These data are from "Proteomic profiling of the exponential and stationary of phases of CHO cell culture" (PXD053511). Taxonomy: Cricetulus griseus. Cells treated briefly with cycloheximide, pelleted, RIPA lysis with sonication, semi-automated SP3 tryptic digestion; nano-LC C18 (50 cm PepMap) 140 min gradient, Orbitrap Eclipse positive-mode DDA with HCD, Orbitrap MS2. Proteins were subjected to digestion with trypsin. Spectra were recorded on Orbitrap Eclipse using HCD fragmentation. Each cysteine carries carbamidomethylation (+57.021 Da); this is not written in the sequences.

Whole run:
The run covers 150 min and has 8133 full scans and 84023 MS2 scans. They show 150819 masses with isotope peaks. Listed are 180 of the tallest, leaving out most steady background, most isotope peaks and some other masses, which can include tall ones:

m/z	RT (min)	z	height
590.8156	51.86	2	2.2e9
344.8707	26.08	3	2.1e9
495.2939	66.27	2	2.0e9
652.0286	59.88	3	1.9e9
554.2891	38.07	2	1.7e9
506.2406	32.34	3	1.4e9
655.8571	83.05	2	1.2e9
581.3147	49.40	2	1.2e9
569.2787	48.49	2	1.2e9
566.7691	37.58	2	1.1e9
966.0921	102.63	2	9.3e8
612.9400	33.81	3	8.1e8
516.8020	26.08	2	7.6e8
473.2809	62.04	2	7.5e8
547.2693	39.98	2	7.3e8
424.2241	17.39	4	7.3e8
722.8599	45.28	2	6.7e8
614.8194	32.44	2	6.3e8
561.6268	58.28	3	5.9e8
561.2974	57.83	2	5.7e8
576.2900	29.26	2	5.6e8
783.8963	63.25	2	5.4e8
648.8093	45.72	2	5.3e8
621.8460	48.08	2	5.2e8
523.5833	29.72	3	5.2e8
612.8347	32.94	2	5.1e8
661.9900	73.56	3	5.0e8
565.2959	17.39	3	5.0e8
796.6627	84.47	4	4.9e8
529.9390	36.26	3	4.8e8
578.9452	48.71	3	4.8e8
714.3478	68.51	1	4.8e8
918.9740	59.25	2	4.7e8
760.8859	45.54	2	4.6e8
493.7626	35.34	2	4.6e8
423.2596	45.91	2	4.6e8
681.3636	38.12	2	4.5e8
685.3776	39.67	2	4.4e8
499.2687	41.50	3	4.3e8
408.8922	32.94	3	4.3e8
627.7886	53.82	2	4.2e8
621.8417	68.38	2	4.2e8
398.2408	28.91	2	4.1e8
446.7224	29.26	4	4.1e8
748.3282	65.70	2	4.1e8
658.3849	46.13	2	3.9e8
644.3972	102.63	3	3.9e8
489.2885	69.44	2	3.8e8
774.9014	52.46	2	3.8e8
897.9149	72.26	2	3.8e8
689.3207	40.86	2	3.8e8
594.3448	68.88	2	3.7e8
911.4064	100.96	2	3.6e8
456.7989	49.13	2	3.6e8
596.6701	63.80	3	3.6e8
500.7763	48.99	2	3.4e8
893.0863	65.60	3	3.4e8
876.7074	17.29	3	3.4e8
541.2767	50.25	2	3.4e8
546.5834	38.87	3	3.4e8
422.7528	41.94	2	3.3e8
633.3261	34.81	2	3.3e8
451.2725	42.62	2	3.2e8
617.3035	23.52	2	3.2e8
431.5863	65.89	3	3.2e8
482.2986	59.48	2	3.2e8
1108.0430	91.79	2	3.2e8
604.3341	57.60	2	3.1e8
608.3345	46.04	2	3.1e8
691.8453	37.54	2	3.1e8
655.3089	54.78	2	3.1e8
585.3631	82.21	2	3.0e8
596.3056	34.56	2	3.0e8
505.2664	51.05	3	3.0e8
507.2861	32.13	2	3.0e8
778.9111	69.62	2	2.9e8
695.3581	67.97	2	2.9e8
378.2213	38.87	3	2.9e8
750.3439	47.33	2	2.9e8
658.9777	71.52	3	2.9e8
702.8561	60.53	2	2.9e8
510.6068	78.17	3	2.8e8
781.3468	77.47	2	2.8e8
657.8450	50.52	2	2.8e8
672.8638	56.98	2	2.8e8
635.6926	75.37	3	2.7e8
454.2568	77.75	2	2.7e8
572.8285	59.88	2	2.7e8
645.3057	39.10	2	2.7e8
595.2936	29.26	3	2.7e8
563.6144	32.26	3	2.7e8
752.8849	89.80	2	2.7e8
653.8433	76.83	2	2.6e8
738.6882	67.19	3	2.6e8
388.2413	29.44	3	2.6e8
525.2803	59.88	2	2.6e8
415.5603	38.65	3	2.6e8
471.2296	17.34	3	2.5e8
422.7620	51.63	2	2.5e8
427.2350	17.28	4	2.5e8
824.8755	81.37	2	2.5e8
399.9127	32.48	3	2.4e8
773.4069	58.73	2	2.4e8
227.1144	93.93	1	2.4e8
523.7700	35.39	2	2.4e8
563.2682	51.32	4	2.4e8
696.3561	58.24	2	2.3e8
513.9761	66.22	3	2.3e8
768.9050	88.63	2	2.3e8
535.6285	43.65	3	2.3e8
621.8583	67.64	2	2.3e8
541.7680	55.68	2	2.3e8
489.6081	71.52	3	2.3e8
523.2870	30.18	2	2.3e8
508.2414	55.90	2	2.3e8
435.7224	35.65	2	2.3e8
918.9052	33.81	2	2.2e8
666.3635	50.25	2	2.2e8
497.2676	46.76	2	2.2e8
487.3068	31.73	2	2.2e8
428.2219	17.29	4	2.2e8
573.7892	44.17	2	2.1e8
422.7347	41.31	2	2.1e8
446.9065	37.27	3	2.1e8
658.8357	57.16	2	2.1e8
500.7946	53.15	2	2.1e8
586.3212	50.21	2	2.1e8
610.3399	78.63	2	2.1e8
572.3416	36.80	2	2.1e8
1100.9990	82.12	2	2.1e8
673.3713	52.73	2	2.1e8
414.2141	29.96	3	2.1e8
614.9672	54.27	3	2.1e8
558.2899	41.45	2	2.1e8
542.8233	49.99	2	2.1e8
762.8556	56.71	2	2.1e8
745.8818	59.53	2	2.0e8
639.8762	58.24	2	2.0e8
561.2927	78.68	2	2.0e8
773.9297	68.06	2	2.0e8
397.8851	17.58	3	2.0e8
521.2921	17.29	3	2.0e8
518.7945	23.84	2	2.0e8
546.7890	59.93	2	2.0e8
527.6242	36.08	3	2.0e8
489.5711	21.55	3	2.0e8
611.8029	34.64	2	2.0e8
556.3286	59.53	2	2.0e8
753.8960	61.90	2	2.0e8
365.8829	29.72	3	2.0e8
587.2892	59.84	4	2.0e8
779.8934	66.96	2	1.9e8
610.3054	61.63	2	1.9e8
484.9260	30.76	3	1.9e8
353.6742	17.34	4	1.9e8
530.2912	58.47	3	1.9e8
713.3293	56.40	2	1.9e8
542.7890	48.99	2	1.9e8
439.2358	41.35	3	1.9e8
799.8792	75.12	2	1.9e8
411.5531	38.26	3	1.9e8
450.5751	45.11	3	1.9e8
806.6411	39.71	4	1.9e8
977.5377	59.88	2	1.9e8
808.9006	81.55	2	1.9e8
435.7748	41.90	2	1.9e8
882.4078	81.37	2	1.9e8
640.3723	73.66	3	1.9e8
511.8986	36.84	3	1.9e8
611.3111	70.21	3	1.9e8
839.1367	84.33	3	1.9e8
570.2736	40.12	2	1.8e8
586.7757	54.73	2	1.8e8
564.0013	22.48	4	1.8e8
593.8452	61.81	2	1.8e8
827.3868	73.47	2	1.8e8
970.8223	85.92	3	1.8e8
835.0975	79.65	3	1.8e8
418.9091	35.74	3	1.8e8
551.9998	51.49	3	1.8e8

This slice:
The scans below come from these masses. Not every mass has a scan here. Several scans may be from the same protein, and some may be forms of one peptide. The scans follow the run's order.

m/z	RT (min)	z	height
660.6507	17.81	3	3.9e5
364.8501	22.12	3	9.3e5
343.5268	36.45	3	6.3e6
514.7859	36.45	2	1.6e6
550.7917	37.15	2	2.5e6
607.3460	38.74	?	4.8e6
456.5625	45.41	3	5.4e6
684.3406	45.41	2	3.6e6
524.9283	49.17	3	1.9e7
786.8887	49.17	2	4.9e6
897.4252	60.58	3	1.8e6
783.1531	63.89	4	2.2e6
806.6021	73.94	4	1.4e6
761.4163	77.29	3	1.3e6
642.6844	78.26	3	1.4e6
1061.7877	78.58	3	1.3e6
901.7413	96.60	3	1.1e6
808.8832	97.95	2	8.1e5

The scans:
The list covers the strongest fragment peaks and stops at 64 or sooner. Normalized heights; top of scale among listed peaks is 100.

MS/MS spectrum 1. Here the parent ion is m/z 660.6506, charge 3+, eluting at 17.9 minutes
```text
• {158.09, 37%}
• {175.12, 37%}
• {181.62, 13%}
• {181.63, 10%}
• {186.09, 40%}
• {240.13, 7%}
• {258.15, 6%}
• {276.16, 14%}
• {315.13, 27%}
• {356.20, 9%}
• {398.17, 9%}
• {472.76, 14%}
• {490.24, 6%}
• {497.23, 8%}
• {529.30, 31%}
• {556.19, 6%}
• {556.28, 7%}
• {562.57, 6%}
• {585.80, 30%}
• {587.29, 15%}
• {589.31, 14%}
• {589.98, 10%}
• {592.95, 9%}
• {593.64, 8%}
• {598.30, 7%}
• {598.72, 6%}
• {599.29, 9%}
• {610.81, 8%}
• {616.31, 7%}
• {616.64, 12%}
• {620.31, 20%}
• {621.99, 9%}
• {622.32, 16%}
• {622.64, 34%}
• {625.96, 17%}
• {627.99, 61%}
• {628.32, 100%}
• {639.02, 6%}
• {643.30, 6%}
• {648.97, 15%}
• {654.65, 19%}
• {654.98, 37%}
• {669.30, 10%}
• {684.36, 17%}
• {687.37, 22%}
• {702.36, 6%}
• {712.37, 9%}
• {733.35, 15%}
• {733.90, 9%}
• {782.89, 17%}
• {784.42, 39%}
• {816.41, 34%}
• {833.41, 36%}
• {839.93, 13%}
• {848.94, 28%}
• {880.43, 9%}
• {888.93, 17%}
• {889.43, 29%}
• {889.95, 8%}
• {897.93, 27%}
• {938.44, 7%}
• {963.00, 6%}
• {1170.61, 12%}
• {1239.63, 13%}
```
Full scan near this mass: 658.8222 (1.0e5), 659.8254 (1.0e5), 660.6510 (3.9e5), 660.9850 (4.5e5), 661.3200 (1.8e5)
Ions assigned: 276.16 (y2 +EK), 529.30 (y5 +PGV), 687.37 (y7 +GT), 816.41 (y8 +E), 472.76 (y9++ +K), 1170.61 (y11 +PE), 585.80 (y11++), 669.30 (y12++ +S[+79.9663]), 733.35 (y13++ +K), 782.89 (y14++ +V), 833.41 (y15++ +T), 897.93 (y16++ +E), 186.09 (b2 +NA), 315.13 (b3 +E), 258.15 (y2-H2O), 1239.63 (y12-H3PO4), 620.31 (y12-H3PO4++), 684.36 (y13-H3PO4++), 784.42 (y15-H3PO4++), 848.94 (y16-H3PO4++), 888.93 (y16-H2O++), 398.17 (b4-H2O), 497.23 (b5-H2O), 712.37 (b7-H3PO4), 598.30 (b11-H3PO4++), 158.09 (a2), 627.99 (p-H3PO4+++), 654.65 (p-H2O+++), 654.98 (p-NH3+++), 628.32 (p-H3PO4+++ isotope), 889.43 (y16-H2O++ isotope)
Ranking:
1) NAETVKS[+79.9663]PEKEGTPGVEK	0.99
Source protein: AP-3 complex subunit delta-1 (Ap3d1, G3HFA8)

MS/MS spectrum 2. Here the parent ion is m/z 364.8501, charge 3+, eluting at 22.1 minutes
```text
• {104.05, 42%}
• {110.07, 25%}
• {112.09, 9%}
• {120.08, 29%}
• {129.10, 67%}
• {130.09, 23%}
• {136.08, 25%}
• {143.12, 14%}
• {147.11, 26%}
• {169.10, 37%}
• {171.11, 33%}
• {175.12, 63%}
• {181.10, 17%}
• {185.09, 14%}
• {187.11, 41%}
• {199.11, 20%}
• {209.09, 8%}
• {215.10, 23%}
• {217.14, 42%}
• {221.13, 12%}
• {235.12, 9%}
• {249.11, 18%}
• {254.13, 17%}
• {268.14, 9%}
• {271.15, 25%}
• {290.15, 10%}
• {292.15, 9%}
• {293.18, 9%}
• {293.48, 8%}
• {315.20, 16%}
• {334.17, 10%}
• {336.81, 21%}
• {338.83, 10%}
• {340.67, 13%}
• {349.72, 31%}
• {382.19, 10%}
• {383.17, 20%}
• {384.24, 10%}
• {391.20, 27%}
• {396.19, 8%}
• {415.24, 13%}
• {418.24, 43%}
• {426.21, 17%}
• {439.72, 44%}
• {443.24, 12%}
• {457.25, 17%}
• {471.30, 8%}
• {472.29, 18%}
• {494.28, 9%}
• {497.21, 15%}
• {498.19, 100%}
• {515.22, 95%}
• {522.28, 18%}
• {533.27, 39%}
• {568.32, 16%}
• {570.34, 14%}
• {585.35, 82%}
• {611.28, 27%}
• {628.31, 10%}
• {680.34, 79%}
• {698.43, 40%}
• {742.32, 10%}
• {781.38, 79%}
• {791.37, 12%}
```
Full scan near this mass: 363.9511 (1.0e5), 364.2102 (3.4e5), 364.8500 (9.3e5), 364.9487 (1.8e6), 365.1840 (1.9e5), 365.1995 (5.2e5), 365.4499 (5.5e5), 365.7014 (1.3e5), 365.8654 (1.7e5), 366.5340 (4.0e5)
Ions assigned: 175.12 (y1 +R), 290.15 (y2 +D), 418.24 (y3 +K), 533.27 (y4 +D), 680.34 (y5 +F), 340.67 (y5++), 781.38 (y6 +T), 391.20 (y6++), 439.72 (y7++ +P), 293.48 (y7+++), 215.10 (b2 +VD), 382.19 (y6-H2O++), 187.11 (a2), 112.09 (imm(R-NH3)), 120.08 (imm(F))
Ranking:
1) VDPTFDKDR	0.99
Source protein: Mitochondrial import inner membrane translocase subunit TIM44 (H671_4g12113, A0A061I837)
Probable co-eluting peptide: QRDDIMINRPAK, 4+, precursor 364.95. Ions: 147.11 (y1), 315.20 (y3), 471.30 (y4), 515.22 (b4), 585.35 (y5), 628.31 (b5), 698.43 (y6)

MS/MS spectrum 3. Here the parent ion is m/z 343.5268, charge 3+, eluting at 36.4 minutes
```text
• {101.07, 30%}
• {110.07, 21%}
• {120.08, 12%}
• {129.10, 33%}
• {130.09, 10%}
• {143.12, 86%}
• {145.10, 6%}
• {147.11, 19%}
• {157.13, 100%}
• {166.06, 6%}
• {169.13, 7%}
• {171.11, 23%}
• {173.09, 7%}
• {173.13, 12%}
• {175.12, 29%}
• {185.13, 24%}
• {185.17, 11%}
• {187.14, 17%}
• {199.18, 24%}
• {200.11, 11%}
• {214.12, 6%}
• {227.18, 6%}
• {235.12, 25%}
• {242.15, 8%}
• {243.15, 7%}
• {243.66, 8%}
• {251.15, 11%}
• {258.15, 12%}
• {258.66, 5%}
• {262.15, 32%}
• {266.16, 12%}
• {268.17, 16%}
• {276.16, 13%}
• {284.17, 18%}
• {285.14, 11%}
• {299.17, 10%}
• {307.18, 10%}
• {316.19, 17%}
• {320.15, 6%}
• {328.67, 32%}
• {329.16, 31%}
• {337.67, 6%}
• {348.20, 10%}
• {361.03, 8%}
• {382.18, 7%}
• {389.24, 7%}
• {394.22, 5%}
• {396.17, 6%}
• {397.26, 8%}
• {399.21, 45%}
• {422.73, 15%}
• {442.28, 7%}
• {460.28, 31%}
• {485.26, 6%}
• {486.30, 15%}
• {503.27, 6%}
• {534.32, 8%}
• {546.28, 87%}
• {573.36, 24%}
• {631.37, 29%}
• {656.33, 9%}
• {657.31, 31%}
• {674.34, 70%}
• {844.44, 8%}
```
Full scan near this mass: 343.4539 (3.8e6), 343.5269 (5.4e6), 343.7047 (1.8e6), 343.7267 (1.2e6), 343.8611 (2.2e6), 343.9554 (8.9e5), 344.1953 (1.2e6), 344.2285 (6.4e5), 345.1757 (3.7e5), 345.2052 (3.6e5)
Ions assigned: 175.12 (y1 +R), 262.15 (y2 +S), 399.21 (y3 +H), 200.11 (y3++), 546.28 (y4 +F), 674.34 (y5 +Q), 337.67 (y5++), 394.22 (y6++ +L), 844.44 (y7 +G), 422.73 (y7++), 185.13 (b2 +AL), 242.15 (b3 +G), 382.18 (y3-NH3), 656.33 (y5-H2O), 657.31 (y5-NH3), 328.67 (y5-H2O++), 329.16 (y5-NH3++), 157.13 (a2), 143.12 (int(LG-CO)), 171.11 (int(LG)), 285.14 (int(FH)), 299.17 (int(GLQ)), 101.07 (imm(Q)), 110.07 (imm(H)), 120.08 (imm(F))
Ranking:
1) ALGLQFHSR	0.99
Source protein: Mitochondrial import inner membrane translocase subunit TIM44 (H671_4g12113, A0A061I837)

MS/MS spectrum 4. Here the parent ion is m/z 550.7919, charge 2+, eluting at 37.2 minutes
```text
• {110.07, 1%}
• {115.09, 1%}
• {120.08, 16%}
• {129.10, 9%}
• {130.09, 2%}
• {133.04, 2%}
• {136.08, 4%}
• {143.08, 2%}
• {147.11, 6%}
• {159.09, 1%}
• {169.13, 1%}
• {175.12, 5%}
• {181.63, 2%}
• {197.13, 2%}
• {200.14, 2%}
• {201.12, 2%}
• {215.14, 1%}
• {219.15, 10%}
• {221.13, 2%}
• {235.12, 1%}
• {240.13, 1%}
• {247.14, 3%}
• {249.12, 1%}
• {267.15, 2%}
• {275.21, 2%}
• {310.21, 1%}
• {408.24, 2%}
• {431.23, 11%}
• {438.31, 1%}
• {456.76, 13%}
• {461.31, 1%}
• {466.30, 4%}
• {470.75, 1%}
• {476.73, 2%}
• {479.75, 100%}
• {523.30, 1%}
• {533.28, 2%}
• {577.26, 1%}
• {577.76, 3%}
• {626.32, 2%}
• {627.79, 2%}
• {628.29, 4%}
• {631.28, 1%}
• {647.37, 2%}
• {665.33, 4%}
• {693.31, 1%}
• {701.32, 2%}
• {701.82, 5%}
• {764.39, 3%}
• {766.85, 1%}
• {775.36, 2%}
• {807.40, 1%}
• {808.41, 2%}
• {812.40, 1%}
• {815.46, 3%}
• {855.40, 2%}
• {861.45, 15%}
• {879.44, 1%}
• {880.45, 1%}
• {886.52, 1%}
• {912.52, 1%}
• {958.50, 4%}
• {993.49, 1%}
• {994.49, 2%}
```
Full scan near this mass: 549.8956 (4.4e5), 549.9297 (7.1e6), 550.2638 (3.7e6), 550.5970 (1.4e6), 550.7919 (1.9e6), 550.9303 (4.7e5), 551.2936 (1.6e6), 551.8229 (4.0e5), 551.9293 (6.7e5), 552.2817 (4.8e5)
Ions assigned: 147.11 (y1 +K), 665.33 (y6), 764.39 (y7 +V), 861.45 (y8 +P), 431.23 (y8++), 958.50 (y9 +P), 479.75 (y9++), 143.08 (b2 +AA), 240.13 (b3 +P), 129.10 (y1-H2O), 130.09 (y1-NH3), 470.75 (y9-H2O++), 115.09 (a2), 169.13 (int(PV-CO)), 197.13 (int(PV)), 159.09 (imm(W))
Ranking:
1) AAPPVSSASWK	0.99
Source protein: Chromosome alignment-maintaining phosphoprotein 1 (Champ1, A0A9J7EZD3)

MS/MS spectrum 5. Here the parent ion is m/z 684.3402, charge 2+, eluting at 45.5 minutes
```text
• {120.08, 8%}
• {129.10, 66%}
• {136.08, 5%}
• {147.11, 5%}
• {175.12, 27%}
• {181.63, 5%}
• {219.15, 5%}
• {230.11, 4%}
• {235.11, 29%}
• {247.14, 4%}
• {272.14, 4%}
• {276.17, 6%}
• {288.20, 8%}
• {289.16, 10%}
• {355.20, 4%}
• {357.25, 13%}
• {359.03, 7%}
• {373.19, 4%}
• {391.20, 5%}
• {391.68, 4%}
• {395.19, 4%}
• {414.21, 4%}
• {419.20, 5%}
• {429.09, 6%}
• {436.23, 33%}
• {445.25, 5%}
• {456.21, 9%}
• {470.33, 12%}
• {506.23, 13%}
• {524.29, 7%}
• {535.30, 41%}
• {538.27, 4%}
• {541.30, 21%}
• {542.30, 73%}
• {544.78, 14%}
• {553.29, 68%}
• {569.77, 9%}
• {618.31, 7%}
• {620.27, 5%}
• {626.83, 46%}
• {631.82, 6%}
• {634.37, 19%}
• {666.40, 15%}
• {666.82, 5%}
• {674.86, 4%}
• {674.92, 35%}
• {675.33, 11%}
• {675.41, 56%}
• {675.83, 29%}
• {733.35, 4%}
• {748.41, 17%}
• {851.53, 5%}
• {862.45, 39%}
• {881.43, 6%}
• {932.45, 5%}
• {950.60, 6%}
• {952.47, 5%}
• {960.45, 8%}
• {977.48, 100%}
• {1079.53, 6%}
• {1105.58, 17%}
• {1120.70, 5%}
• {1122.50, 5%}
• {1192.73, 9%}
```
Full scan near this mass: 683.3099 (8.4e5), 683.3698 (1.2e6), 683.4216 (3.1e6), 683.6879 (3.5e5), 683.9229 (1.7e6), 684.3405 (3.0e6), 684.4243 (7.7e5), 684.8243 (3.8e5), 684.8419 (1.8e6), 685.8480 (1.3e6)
Ions assigned: 175.12 (y1 +R), 289.16 (y2 +N), 436.23 (y3 +F), 535.30 (y4 +V), 634.37 (y5 +V), 748.41 (y6 +N), 862.45 (y7 +N), 977.48 (y8 +D), 1105.58 (y9 +K), 553.29 (y9++), 626.83 (y10++ +F), 391.20 (b3 +DFK), 506.23 (b4 +D), 620.27 (b5 +N), 932.45 (b8 +NVV), 272.14 (y2-NH3), 419.20 (y3-NH3), 960.45 (y8-NH3), 544.78 (y9-NH3++), 618.31 (y10-NH3++), 373.19 (b3-H2O), 235.11 (a2), 675.33 (p-H2O++), 675.83 (p-NH3++), 219.15 (int(VF-CO)), 247.14 (int(VF)), 276.17 (int(FK)), 120.08 (imm(F))
Ranking:
1) DFKDNNVVFNR	0.99
Source protein: Mitochondrial import inner membrane translocase subunit TIM44 (H671_4g12113, A0A061I837)

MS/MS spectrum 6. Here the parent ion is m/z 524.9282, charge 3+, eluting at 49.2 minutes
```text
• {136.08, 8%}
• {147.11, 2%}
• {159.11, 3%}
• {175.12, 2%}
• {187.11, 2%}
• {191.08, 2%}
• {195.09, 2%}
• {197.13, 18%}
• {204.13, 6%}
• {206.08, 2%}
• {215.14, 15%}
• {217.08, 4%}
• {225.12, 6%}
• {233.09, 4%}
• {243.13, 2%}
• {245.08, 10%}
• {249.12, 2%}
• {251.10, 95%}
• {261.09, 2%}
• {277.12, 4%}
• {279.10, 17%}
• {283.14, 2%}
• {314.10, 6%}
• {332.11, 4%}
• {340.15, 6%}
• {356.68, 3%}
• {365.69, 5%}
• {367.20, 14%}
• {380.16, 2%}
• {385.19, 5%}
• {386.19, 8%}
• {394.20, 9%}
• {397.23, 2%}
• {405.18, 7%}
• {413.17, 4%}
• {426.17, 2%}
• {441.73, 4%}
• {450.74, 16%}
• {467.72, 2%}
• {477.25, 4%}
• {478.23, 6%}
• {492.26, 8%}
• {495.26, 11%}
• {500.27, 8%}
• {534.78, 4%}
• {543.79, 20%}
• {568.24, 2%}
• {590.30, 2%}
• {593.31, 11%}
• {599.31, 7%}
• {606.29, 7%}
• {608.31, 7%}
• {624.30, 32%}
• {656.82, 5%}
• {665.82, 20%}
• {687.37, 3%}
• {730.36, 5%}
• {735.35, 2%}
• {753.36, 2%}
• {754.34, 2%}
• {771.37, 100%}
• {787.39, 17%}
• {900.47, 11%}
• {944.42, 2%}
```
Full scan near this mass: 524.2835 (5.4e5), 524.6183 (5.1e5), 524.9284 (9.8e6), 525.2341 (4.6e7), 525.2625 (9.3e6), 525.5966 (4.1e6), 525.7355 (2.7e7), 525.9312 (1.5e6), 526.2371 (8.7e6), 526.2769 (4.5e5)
Ions assigned: 175.12 (y1 +R), 492.26 (y4 +GPY), 593.31 (y5 +T), 730.36 (y6 +H), 365.69 (y6++), 787.39 (y7 +G), 394.20 (y7++), 900.47 (y8 +L), 450.74 (y8++), 500.27 (y9++ +V), 543.79 (y10++ +S), 608.31 (y11++ +E), 665.82 (y12++ +D), 243.13 (b2 +EI), 356.68 (y6-H2O++), 385.19 (y7-H2O++), 441.73 (y8-H2O++), 534.78 (y10-H2O++), 599.31 (y11-H2O++), 656.82 (y12-H2O++), 225.12 (b2-H2O), 340.15 (b3-H2O), 215.14 (a2), 314.10 (int(DES-H2O)), 332.11 (int(DES)), 136.08 (imm(Y))
Ranking:
1) EIDESVLGHTGPYR	0.99
Source protein: Mitochondrial import inner membrane translocase subunit TIM44 (H671_4g12113, A0A061I837)
Probable co-eluting peptide: DYFEQYGK, 2+, precursor 525.23. Ions: 147.11 (y1), 204.13 (y2), 279.10 (b2), 367.20 (y3), 426.17 (b3), 495.26 (y4), 624.30 (y5), 771.37 (y6)

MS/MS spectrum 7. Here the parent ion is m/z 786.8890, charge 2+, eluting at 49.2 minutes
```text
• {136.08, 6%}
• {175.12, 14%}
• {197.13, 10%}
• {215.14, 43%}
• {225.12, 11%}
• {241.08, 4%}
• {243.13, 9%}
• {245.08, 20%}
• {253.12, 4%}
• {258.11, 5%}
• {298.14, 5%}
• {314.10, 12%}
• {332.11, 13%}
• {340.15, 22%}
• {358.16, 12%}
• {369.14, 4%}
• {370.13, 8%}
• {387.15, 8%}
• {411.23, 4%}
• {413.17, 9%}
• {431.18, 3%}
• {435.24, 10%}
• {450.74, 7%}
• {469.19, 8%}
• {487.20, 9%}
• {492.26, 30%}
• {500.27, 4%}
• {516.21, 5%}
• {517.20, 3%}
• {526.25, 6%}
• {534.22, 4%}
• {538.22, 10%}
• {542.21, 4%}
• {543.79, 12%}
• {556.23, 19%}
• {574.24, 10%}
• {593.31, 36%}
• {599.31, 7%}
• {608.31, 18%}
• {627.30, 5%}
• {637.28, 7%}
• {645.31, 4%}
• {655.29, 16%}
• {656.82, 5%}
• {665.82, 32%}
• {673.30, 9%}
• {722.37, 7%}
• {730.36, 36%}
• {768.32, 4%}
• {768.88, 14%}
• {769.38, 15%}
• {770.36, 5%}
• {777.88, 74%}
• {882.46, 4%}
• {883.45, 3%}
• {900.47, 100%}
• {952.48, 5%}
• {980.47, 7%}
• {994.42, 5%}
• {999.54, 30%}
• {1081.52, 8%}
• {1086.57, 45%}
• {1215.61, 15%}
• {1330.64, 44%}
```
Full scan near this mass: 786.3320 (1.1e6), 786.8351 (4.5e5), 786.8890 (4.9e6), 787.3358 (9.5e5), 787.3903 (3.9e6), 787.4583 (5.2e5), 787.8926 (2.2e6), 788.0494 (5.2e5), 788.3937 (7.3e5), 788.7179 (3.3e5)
Same neutral mass as scan 6, at another charge and at about the same time. Recurring here: scan 6's y5, y6, y8, y8++, y9++, y10++, y11++ and y12++.
Ions assigned: 175.12 (y1 +R), 435.24 (y3 +PY), 492.26 (y4 +G), 593.31 (y5 +T), 730.36 (y6 +H), 900.47 (y8 +LG), 450.74 (y8++), 999.54 (y9 +V), 500.27 (y9++), 1086.57 (y10 +S), 543.79 (y10++), 1215.61 (y11 +E), 608.31 (y11++), 1330.64 (y12 +D), 665.82 (y12++), 722.37 (y13++ +I), 243.13 (b2 +EI), 358.16 (b3 +D), 487.20 (b4 +E), 574.24 (b5 +S), 673.30 (b6 +V), 980.47 (b9 +LGH), 1081.52 (b10 +T), 769.38 (y7-H2O), 770.36 (y7-NH3), 882.46 (y8-H2O), 883.45 (y8-NH3), 599.31 (y11-H2O++), 656.82 (y12-H2O++), 225.12 (b2-H2O), 340.15 (b3-H2O), 469.19 (b4-H2O), 556.23 (b5-H2O), 655.29 (b6-H2O), 215.14 (a2), 645.31 (a6), 952.48 (a9), 777.88 (p-H2O++), 245.08 (int(DE)), 314.10 (int(DES-H2O)), 332.11 (int(DES)), 431.18 (int(DESV)), 136.08 (imm(Y))
Ranking:
1) EIDESVLGHTGPYR	0.99
Source protein: Mitochondrial import inner membrane translocase subunit TIM44 (H671_4g12113, A0A061I837)

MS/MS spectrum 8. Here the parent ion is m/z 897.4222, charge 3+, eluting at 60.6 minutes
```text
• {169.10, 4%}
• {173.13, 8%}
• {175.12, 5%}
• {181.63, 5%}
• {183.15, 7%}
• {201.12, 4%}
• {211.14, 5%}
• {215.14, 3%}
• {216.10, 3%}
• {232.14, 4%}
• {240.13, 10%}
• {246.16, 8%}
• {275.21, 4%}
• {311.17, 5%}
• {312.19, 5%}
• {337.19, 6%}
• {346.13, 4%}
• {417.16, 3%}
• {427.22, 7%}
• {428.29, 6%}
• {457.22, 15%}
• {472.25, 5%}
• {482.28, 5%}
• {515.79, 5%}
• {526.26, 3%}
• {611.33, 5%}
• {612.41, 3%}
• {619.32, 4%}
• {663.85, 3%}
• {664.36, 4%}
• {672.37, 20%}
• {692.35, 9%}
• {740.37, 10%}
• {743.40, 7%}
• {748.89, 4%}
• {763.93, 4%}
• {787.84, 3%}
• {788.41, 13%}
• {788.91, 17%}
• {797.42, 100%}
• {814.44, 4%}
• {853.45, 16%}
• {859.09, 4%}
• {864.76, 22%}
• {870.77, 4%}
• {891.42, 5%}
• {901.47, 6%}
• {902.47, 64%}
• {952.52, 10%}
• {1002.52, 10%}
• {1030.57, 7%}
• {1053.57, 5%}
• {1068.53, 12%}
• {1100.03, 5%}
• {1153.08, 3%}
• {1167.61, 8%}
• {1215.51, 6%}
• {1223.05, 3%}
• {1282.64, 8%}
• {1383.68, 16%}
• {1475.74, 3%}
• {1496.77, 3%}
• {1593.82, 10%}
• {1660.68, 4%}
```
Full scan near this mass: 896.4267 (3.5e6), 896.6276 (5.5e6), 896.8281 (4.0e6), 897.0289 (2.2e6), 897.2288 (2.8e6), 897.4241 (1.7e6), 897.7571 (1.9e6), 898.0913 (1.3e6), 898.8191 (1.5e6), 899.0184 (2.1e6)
Ions assigned: 175.12 (y1 +R), 246.16 (y2 +A), 472.25 (y4 +PE), 619.32 (y5 +F), 902.47 (y8 +PSV), 1030.57 (y9 +K), 515.79 (y9++), 1475.74 (y13), 1068.53 (y19++), 1215.51 (b11), 1660.68 (b15), 1223.05 (b22++), 457.22 (b5-H3PO4), 864.76 (p-H3PO4+++), 891.42 (p-H2O+++)
Ranking:
1) SSRGS[+79.9663]PESSFITESQKPSVFPEAR	0.60
2) S[+79.9663]SRGSPESSFITESQKPSVFPEAR	0.20
3) SS[+79.9663]RGSPESSFITESQKPSVFPEAR	0.10
These differ only in where the modification sits.
Source protein: Chromosome alignment-maintaining phosphoprotein 1 (Champ1, A0A9J7EZD3)

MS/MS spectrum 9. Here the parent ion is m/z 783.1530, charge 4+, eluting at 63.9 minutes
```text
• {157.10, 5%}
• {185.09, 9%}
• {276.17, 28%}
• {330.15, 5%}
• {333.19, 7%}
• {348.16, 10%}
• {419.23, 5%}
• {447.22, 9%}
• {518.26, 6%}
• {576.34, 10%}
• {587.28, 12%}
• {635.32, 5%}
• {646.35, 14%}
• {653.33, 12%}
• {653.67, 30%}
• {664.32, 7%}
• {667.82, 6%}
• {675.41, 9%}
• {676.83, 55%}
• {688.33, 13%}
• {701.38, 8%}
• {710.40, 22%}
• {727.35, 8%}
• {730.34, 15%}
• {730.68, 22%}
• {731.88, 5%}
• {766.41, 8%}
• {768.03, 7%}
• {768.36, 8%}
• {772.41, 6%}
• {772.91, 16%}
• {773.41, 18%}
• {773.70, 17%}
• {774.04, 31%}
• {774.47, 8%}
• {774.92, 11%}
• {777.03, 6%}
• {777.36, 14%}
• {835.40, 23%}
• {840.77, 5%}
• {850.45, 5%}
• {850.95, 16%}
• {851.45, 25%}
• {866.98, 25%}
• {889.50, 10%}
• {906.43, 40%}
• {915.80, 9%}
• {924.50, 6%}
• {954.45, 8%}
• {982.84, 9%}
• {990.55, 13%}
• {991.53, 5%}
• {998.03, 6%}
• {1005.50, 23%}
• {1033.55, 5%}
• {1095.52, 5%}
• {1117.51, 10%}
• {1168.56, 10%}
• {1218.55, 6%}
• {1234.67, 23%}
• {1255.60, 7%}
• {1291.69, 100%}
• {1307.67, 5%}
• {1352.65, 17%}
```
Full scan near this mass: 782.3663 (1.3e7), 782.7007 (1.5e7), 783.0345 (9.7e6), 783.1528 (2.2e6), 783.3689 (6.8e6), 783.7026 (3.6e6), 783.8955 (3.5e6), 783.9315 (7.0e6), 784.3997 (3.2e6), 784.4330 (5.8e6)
Ions assigned: 701.38 (y6), 866.98 (y16++), 924.50 (y17++ +D), 998.03 (y18++ +F), 1033.55 (y19++ +A), 915.80 (y25+++), 185.09 (b2 +SP), 157.10 (a2)
Ranking:
1) SPSLPEHQSTAFDPAEVRPTPALPVETQK	0.90
Source protein: Chromosome alignment-maintaining phosphoprotein 1 (Champ1, A0A9J7EZD3)
Probable co-eluting peptide: FKGPFTDVVTTNLK, 2+, precursor 783.93. Ions: 276.17 (b2), 333.19 (b3), 576.34 (y5), 675.41 (y6), 774.47 (y7), 889.50 (y8), 990.55 (y9), 991.53 (b9), 1234.67 (y11), 1291.69 (y12), 1307.67 (b12)

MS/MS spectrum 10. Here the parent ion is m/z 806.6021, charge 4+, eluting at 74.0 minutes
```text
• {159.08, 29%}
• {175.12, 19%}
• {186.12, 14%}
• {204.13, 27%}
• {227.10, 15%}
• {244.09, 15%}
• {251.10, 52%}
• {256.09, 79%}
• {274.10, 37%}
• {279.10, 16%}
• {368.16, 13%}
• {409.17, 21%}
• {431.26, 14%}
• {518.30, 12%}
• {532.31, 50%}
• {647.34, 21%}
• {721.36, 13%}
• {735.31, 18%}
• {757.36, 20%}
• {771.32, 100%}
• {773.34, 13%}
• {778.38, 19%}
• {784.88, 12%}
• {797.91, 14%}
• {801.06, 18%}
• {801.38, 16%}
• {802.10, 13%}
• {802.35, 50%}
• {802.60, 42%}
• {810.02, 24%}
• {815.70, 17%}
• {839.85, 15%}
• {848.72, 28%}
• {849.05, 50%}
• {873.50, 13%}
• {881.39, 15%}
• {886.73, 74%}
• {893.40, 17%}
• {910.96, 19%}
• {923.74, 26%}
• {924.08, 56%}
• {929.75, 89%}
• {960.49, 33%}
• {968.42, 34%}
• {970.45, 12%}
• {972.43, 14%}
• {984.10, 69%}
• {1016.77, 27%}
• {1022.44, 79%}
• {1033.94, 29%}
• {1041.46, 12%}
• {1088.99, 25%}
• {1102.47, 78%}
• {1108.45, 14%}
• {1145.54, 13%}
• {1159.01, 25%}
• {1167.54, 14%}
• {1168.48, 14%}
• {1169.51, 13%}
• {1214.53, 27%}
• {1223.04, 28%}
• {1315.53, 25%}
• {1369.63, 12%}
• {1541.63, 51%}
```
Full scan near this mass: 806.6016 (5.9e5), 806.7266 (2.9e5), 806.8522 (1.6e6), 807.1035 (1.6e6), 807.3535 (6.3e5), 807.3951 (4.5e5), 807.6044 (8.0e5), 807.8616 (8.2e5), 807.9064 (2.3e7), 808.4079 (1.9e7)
Ions assigned: 204.13 (y2 +GK), 431.26 (y5 +GGL), 532.31 (y6 +T), 647.34 (y7 +D), 778.38 (y8 +M), 893.40 (y9 +D), 1315.53 (y12 +FCD), 1541.63 (y14 +PE), 771.32 (y14++), 839.85 (y15++ +H), 968.42 (y18++ +GSI), 1033.94 (y19++ +M), 1102.47 (y20++ +H), 735.31 (y20+++), 1159.01 (y21++ +I), 1223.04 (y22++ +Q), 815.70 (y22+++), 848.72 (y23+++ +V), 886.73 (y24+++ +N), 929.75 (y25+++ +E), 984.10 (y26+++ +Y), 1022.44 (y27+++ +D), 159.08 (b2 +GT), 274.10 (b3 +D), 186.12 (y2-H2O), 256.09 (b3-H2O), 802.10 (p-H2O++++), 802.35 (p-NH3++++), 227.10 (int(PE)), 244.09 (int(EN)), 251.10 (int(DY-CO)), 279.10 (int(DY)), 802.60 (p-NH3++++ isotope), 849.05 (y23+++ isotope)
Ranking:
1) GTDYENVQIHMGSIHPEFCDDMDTGGLGK	0.99
Source protein: Chromosome alignment-maintaining phosphoprotein 1 (Champ1, A0A9J7EZD3)

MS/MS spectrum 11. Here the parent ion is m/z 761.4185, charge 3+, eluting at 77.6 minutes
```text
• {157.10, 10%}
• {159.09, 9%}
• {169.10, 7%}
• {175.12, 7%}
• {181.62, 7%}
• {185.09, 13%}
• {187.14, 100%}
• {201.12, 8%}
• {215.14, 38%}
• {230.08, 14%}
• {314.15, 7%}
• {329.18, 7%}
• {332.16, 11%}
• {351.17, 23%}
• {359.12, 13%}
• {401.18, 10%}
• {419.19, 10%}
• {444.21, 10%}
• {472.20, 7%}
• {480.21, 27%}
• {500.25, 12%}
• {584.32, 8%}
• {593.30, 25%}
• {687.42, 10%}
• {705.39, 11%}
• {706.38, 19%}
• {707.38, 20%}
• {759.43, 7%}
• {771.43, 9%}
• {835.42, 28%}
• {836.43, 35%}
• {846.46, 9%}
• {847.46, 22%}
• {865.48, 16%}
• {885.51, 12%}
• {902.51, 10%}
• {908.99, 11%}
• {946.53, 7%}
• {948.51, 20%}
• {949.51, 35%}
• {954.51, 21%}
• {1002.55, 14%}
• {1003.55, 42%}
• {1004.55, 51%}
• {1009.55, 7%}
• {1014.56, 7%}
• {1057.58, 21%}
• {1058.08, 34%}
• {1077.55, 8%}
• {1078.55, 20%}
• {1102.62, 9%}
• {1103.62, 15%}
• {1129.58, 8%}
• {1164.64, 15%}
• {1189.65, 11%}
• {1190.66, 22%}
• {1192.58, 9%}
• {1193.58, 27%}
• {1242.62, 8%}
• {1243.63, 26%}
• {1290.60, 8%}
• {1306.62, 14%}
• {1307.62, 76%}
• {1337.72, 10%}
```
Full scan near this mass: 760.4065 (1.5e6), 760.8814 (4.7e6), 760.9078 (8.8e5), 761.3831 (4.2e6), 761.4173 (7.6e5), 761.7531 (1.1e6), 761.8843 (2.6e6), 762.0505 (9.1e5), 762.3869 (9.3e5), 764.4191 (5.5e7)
Ions assigned: 584.32 (y5), 954.51 (y9), 1164.64 (y11 +PI), 865.48 (y16++), 908.99 (y17++ +S), 1057.58 (y20++ +PSI), 705.39 (y20+++), 169.10 (b2 +PA), 159.09 (imm(W)), 1058.08 (y20++ isotope)
Ranking:
1) PAPSISPGPWKPIPSVSPGPWK	0.85
Source protein: Chromosome alignment-maintaining phosphoprotein 1 (Champ1, A0A9J7EZD3)

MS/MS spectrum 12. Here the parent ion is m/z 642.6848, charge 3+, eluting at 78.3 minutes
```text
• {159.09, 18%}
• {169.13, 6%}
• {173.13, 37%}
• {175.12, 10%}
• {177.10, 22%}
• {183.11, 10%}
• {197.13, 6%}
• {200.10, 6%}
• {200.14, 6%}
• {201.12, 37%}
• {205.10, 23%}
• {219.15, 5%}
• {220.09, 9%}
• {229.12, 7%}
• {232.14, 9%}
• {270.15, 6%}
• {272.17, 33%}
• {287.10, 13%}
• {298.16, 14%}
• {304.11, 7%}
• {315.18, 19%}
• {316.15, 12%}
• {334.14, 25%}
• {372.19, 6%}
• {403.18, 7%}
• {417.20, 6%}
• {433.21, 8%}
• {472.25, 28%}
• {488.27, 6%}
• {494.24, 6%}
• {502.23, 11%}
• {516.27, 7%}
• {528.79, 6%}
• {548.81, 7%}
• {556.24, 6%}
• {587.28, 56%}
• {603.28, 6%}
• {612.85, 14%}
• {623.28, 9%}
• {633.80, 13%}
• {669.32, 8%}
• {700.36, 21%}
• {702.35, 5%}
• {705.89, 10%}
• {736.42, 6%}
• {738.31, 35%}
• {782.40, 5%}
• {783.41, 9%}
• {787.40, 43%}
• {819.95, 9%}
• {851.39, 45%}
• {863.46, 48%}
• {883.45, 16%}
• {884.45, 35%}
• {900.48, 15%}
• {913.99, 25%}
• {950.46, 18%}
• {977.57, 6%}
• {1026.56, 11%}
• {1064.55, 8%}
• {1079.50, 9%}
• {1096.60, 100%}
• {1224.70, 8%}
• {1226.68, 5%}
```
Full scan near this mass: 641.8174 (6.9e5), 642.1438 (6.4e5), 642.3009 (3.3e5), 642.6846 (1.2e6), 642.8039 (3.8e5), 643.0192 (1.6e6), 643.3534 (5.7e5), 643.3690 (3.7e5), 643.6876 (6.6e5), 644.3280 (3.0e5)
Ions assigned: 175.12 (y1 +R), 272.17 (y2 +P), 472.25 (y4 +AE), 587.28 (y5 +D), 700.36 (y6 +I), 787.40 (y7 +S), 900.48 (y8 +L), 1096.60 (y10 +PV), 548.81 (y10++), 1224.70 (y11 +K), 612.85 (y11++), 705.89 (y12++ +W), 819.95 (y14++ +DI), 863.46 (y15++ +S), 913.99 (y16++ +T), 201.12 (b2 +VT), 403.18 (b4 +SD), 516.27 (b5 +I), 702.35 (b6 +W), 1026.56 (b9 +KPV), 1226.68 (b11 +LS), 883.45 (y8-NH3), 183.11 (b2-H2O), 270.15 (b3-H2O), 173.13 (a2), 488.27 (a5), 169.13 (int(PV-CO)), 197.13 (int(PV)), 229.12 (int(DI)), 304.11 (int(TSD)), 315.18 (int(WK)), 316.15 (int(SDI)), 417.20 (int(TSDI)), 502.23 (int(SDIW)), 159.09 (imm(W))
Ranking:
1) VTSDIWKPVLSIDAEPR	0.99
Source protein: Chromosome alignment-maintaining phosphoprotein 1 (Champ1, A0A9J7EZD3)
Probable co-eluting peptide: GFEVIDEFDGR, 2+, precursor 642.30. Ions: 205.10 (b2), 232.14 (y2), 334.14 (b3), 433.21 (b4), 494.24 (y4), 623.28 (y5), 738.31 (y6), 851.39 (y7), 950.46 (y8), 1079.50 (y9)

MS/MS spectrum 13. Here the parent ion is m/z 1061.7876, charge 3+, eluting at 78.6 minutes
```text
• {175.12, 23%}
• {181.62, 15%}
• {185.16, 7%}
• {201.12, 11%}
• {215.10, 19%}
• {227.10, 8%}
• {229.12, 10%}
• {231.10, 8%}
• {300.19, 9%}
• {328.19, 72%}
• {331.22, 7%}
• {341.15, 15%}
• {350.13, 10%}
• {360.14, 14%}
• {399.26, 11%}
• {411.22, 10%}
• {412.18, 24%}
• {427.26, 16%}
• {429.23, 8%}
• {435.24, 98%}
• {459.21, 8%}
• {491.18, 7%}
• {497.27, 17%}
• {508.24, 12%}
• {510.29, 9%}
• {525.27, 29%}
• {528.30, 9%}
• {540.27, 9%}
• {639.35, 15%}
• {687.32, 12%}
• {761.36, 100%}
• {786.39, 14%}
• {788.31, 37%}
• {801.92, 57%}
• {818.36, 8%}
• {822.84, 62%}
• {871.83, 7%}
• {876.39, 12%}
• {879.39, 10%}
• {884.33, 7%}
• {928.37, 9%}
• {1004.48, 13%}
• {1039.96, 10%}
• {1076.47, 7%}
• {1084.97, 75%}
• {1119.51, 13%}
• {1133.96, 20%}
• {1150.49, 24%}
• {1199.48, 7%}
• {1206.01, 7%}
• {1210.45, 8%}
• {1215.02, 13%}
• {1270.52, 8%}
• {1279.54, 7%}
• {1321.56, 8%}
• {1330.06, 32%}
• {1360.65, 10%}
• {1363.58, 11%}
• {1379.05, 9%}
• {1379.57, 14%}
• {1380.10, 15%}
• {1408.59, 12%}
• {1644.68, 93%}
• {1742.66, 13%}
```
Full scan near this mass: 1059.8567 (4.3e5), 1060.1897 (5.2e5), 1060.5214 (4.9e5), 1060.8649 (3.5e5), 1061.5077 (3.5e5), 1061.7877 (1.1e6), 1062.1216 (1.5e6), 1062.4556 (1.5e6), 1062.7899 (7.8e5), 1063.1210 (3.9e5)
Ions assigned: 175.12 (y1 +R), 435.24 (y3 +PY), 761.36 (y6 +PND), 876.39 (y7 +D), 1004.48 (y8 +K), 1119.51 (y9 +D), 1363.58 (y11 +ED), 1742.66 (y14 +PS[+79.9663]D), 871.83 (y14++), 928.37 (y15++ +L), 1133.96 (y19++), 1199.48 (y20++ +M), 1379.05 (y23++ +TEE), 215.10 (b2 +VD), 328.19 (b3 +I), 427.26 (b4 +V), 528.30 (b5 +T), 786.39 (b7 +EE), 1644.68 (y14-H3PO4), 822.84 (y14-H3PO4++), 879.39 (y15-H3PO4++), 1084.97 (y19-H3PO4++), 1150.49 (y20-H3PO4++), 1215.02 (y21-H3PO4++), 1279.54 (y22-H3PO4++), 1330.06 (y23-H3PO4++), 510.29 (b5-H2O), 300.19 (a3), 399.26 (a4), 201.12 (int(VT)), 227.10 (int(PE)), 229.12 (int(DI)), 231.10 (int(TE)), 341.15 (int(PEN)), 360.14 (int(TEE)), 412.18 (int(PENA)), 429.23 (int(DIVT)), 459.21 (int(VTEE)), 491.18 (int(TEEM)), 525.27 (int(PENAL))
Ranking:
1) VDIVTEEMPENALPS[+79.9663]DEDDKDPNDPYR	0.95
Source protein: AP-3 complex subunit delta-1 (Ap3d1, G3HFA8)

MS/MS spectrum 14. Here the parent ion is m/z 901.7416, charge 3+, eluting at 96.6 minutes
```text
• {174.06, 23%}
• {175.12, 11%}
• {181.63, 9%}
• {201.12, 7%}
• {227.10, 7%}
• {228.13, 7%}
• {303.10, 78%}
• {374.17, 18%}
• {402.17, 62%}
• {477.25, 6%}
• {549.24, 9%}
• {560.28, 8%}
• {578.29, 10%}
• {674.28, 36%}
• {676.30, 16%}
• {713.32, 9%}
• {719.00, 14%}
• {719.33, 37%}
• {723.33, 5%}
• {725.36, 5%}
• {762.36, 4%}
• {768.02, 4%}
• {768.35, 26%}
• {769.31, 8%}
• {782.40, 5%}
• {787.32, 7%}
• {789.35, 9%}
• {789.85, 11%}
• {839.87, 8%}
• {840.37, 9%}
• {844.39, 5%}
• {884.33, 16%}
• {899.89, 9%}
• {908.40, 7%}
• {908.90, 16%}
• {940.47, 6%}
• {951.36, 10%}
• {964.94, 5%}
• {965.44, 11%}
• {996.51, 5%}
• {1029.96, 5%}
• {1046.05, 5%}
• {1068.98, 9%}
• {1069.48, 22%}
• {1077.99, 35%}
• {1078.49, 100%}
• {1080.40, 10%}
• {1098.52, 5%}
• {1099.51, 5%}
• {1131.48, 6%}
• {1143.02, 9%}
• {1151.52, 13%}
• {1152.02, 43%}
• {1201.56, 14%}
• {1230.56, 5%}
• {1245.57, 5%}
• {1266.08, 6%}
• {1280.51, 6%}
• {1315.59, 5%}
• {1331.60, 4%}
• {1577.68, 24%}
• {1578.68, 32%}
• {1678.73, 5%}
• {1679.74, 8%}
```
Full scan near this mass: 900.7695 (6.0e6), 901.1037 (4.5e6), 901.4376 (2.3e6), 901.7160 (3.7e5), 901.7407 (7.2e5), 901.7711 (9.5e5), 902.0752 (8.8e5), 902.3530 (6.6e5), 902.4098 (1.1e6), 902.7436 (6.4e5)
Ions assigned: 175.12 (y1 +R), 676.30 (y5), 951.36 (y7 +CD), 1080.40 (y8 +E), 1280.51 (y10 +SL), 1577.68 (y13 +PSL), 789.35 (y13++), 1678.73 (y14 +T), 839.87 (y14++), 908.40 (y15++ +H), 964.94 (y16++ +L), 1077.99 (y18++ +PE), 1151.52 (y19++ +F), 768.02 (y19+++), 174.06 (b1 +[+42.0106]-M), 303.10 (b2 +E), 402.17 (b3 +V), 549.24 (b4 +F), 1068.98 (y18-H2O++), 1069.48 (y18-NH3++), 1143.02 (y19-NH3++), 374.17 (a3), 201.12 (int(SL)), 227.10 (int(PE)), 477.25 (int(PELH)), 578.29 (int(PELHT)), 789.85 (y13++ isotope), 840.37 (y14++ isotope), 965.44 (y16++ isotope), 1578.68 (y13 isotope), 1679.74 (y14 isotope)
Ranking:
1) [+42.0106]-MEVFPELHTPSLSLECDHCGFR	0.99
Source protein: Chromosome alignment-maintaining phosphoprotein 1 (Champ1, A0A9J7EZD3)

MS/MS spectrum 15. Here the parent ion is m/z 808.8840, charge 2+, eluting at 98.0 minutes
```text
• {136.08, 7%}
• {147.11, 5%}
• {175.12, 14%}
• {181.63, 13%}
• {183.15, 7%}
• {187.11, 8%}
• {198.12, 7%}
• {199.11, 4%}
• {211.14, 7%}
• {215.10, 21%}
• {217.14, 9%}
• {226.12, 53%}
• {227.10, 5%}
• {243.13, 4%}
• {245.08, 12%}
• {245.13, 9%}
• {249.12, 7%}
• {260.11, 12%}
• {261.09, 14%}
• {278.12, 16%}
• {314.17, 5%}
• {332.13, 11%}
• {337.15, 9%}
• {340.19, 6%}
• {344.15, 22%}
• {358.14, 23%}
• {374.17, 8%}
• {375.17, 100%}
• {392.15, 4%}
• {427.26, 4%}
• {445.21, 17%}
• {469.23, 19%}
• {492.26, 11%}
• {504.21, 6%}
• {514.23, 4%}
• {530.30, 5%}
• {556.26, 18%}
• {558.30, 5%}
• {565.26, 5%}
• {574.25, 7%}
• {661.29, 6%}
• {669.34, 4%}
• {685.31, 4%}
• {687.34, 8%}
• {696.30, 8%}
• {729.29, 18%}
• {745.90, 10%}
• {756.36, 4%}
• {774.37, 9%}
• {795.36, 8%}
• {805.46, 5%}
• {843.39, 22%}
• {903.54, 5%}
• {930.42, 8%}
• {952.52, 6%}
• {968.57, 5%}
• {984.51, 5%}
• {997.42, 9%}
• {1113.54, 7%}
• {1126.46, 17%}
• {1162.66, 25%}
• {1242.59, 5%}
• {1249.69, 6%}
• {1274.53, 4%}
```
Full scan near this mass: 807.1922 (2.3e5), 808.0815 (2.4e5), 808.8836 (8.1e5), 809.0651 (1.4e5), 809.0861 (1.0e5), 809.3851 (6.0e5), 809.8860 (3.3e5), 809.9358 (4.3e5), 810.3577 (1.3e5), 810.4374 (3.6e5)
Ions assigned: 278.12 (y2 +QM), 375.17 (y3 +P), 504.21 (y4 +E), 843.39 (y7 +PLE), 930.42 (y8 +S), 245.13 (b2 +LM), 374.17 (b3 +E), 445.21 (b4 +A), 558.30 (b5 +L), 687.34 (b6 +E), 774.37 (b7 +S), 984.51 (b9 +PL), 1113.54 (b10 +E), 1242.59 (b11 +E), 260.11 (y2-H2O), 261.09 (y2-NH3), 358.14 (y3-NH3), 756.36 (b7-H2O), 217.14 (a2), 530.30 (a5), 314.17 (int(EAL)), 332.13 (int(MEA)), 340.19 (int(PLE)), 469.23 (int(PLEE))
Ranking:
1) LMEALESPLEEPQM	0.99
Source protein: Chromosome alignment-maintaining phosphoprotein 1 (Champ1, A0A9J7EZD3)

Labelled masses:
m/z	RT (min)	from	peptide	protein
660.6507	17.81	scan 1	NAETVKS[+79.9663]PEKEGTPGVEK	Ap3d1
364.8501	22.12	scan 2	VDPTFDKDR	Mitochondrial import inner membrane translocase subunit TIM44 (A0A061I837)
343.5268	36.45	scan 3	ALGLQFHSR	Mitochondrial import inner membrane translocase subunit TIM44 (A0A061I837)
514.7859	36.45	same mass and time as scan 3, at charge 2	ALGLQFHSR	Mitochondrial import inner membrane translocase subunit TIM44 (A0A061I837)
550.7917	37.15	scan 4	AAPPVSSASWK	Champ1
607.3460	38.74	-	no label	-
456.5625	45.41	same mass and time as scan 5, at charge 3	DFKDNNVVFNR	Mitochondrial import inner membrane translocase subunit TIM44 (A0A061I837)
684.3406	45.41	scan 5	DFKDNNVVFNR	Mitochondrial import inner membrane translocase subunit TIM44 (A0A061I837)
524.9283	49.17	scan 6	EIDESVLGHTGPYR	Mitochondrial import inner membrane translocase subunit TIM44 (A0A061I837)
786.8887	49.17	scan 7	EIDESVLGHTGPYR	Mitochondrial import inner membrane translocase subunit TIM44 (A0A061I837)
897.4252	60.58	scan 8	SSRGS[+79.9663]PESSFITESQKPSVFPEAR (site uncertain)	Champ1
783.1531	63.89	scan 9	SPSLPEHQSTAFDPAEVRPTPALPVETQK	Champ1
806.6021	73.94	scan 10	GTDYENVQIHMGSIHPEFCDDMDTGGLGK	Champ1
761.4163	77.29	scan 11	PAPSISPGPWKPIPSVSPGPWK	Champ1
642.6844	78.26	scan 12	VTSDIWKPVLSIDAEPR	Champ1
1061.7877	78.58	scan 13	VDIVTEEMPENALPS[+79.9663]DEDDKDPNDPYR	Ap3d1
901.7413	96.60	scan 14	[+42.0106]-MEVFPELHTPSLSLECDHCGFR	Champ1
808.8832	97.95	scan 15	LMEALESPLEEPQM	Champ1

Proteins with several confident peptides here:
- Scans 1 and 13: 2 peptides of AP-3 complex subunit delta-1 (Ap3d1, G3HFA8). These scans cover residues 770-796 and 819-836 of its 1199 residues.
- Scans 2, 3, 5, 6 and 7: 4 peptides of Mitochondrial import inner membrane translocase subunit TIM44 (H671_4g12113, A0A061I837). These scans cover residues 207-220, 265-275, 324-332 and 378-386 of its 470 residues.
- Scans 4, 8, 9, 10, 11, 12, 14 and 15: 8 peptides of Chromosome alignment-maintaining phosphoprotein 1 (Champ1, A0A9J7EZD3). These scans cover residues 1-51, 108-136, 316-348, 447-470, 483-499 and 772-785 of its 785 residues.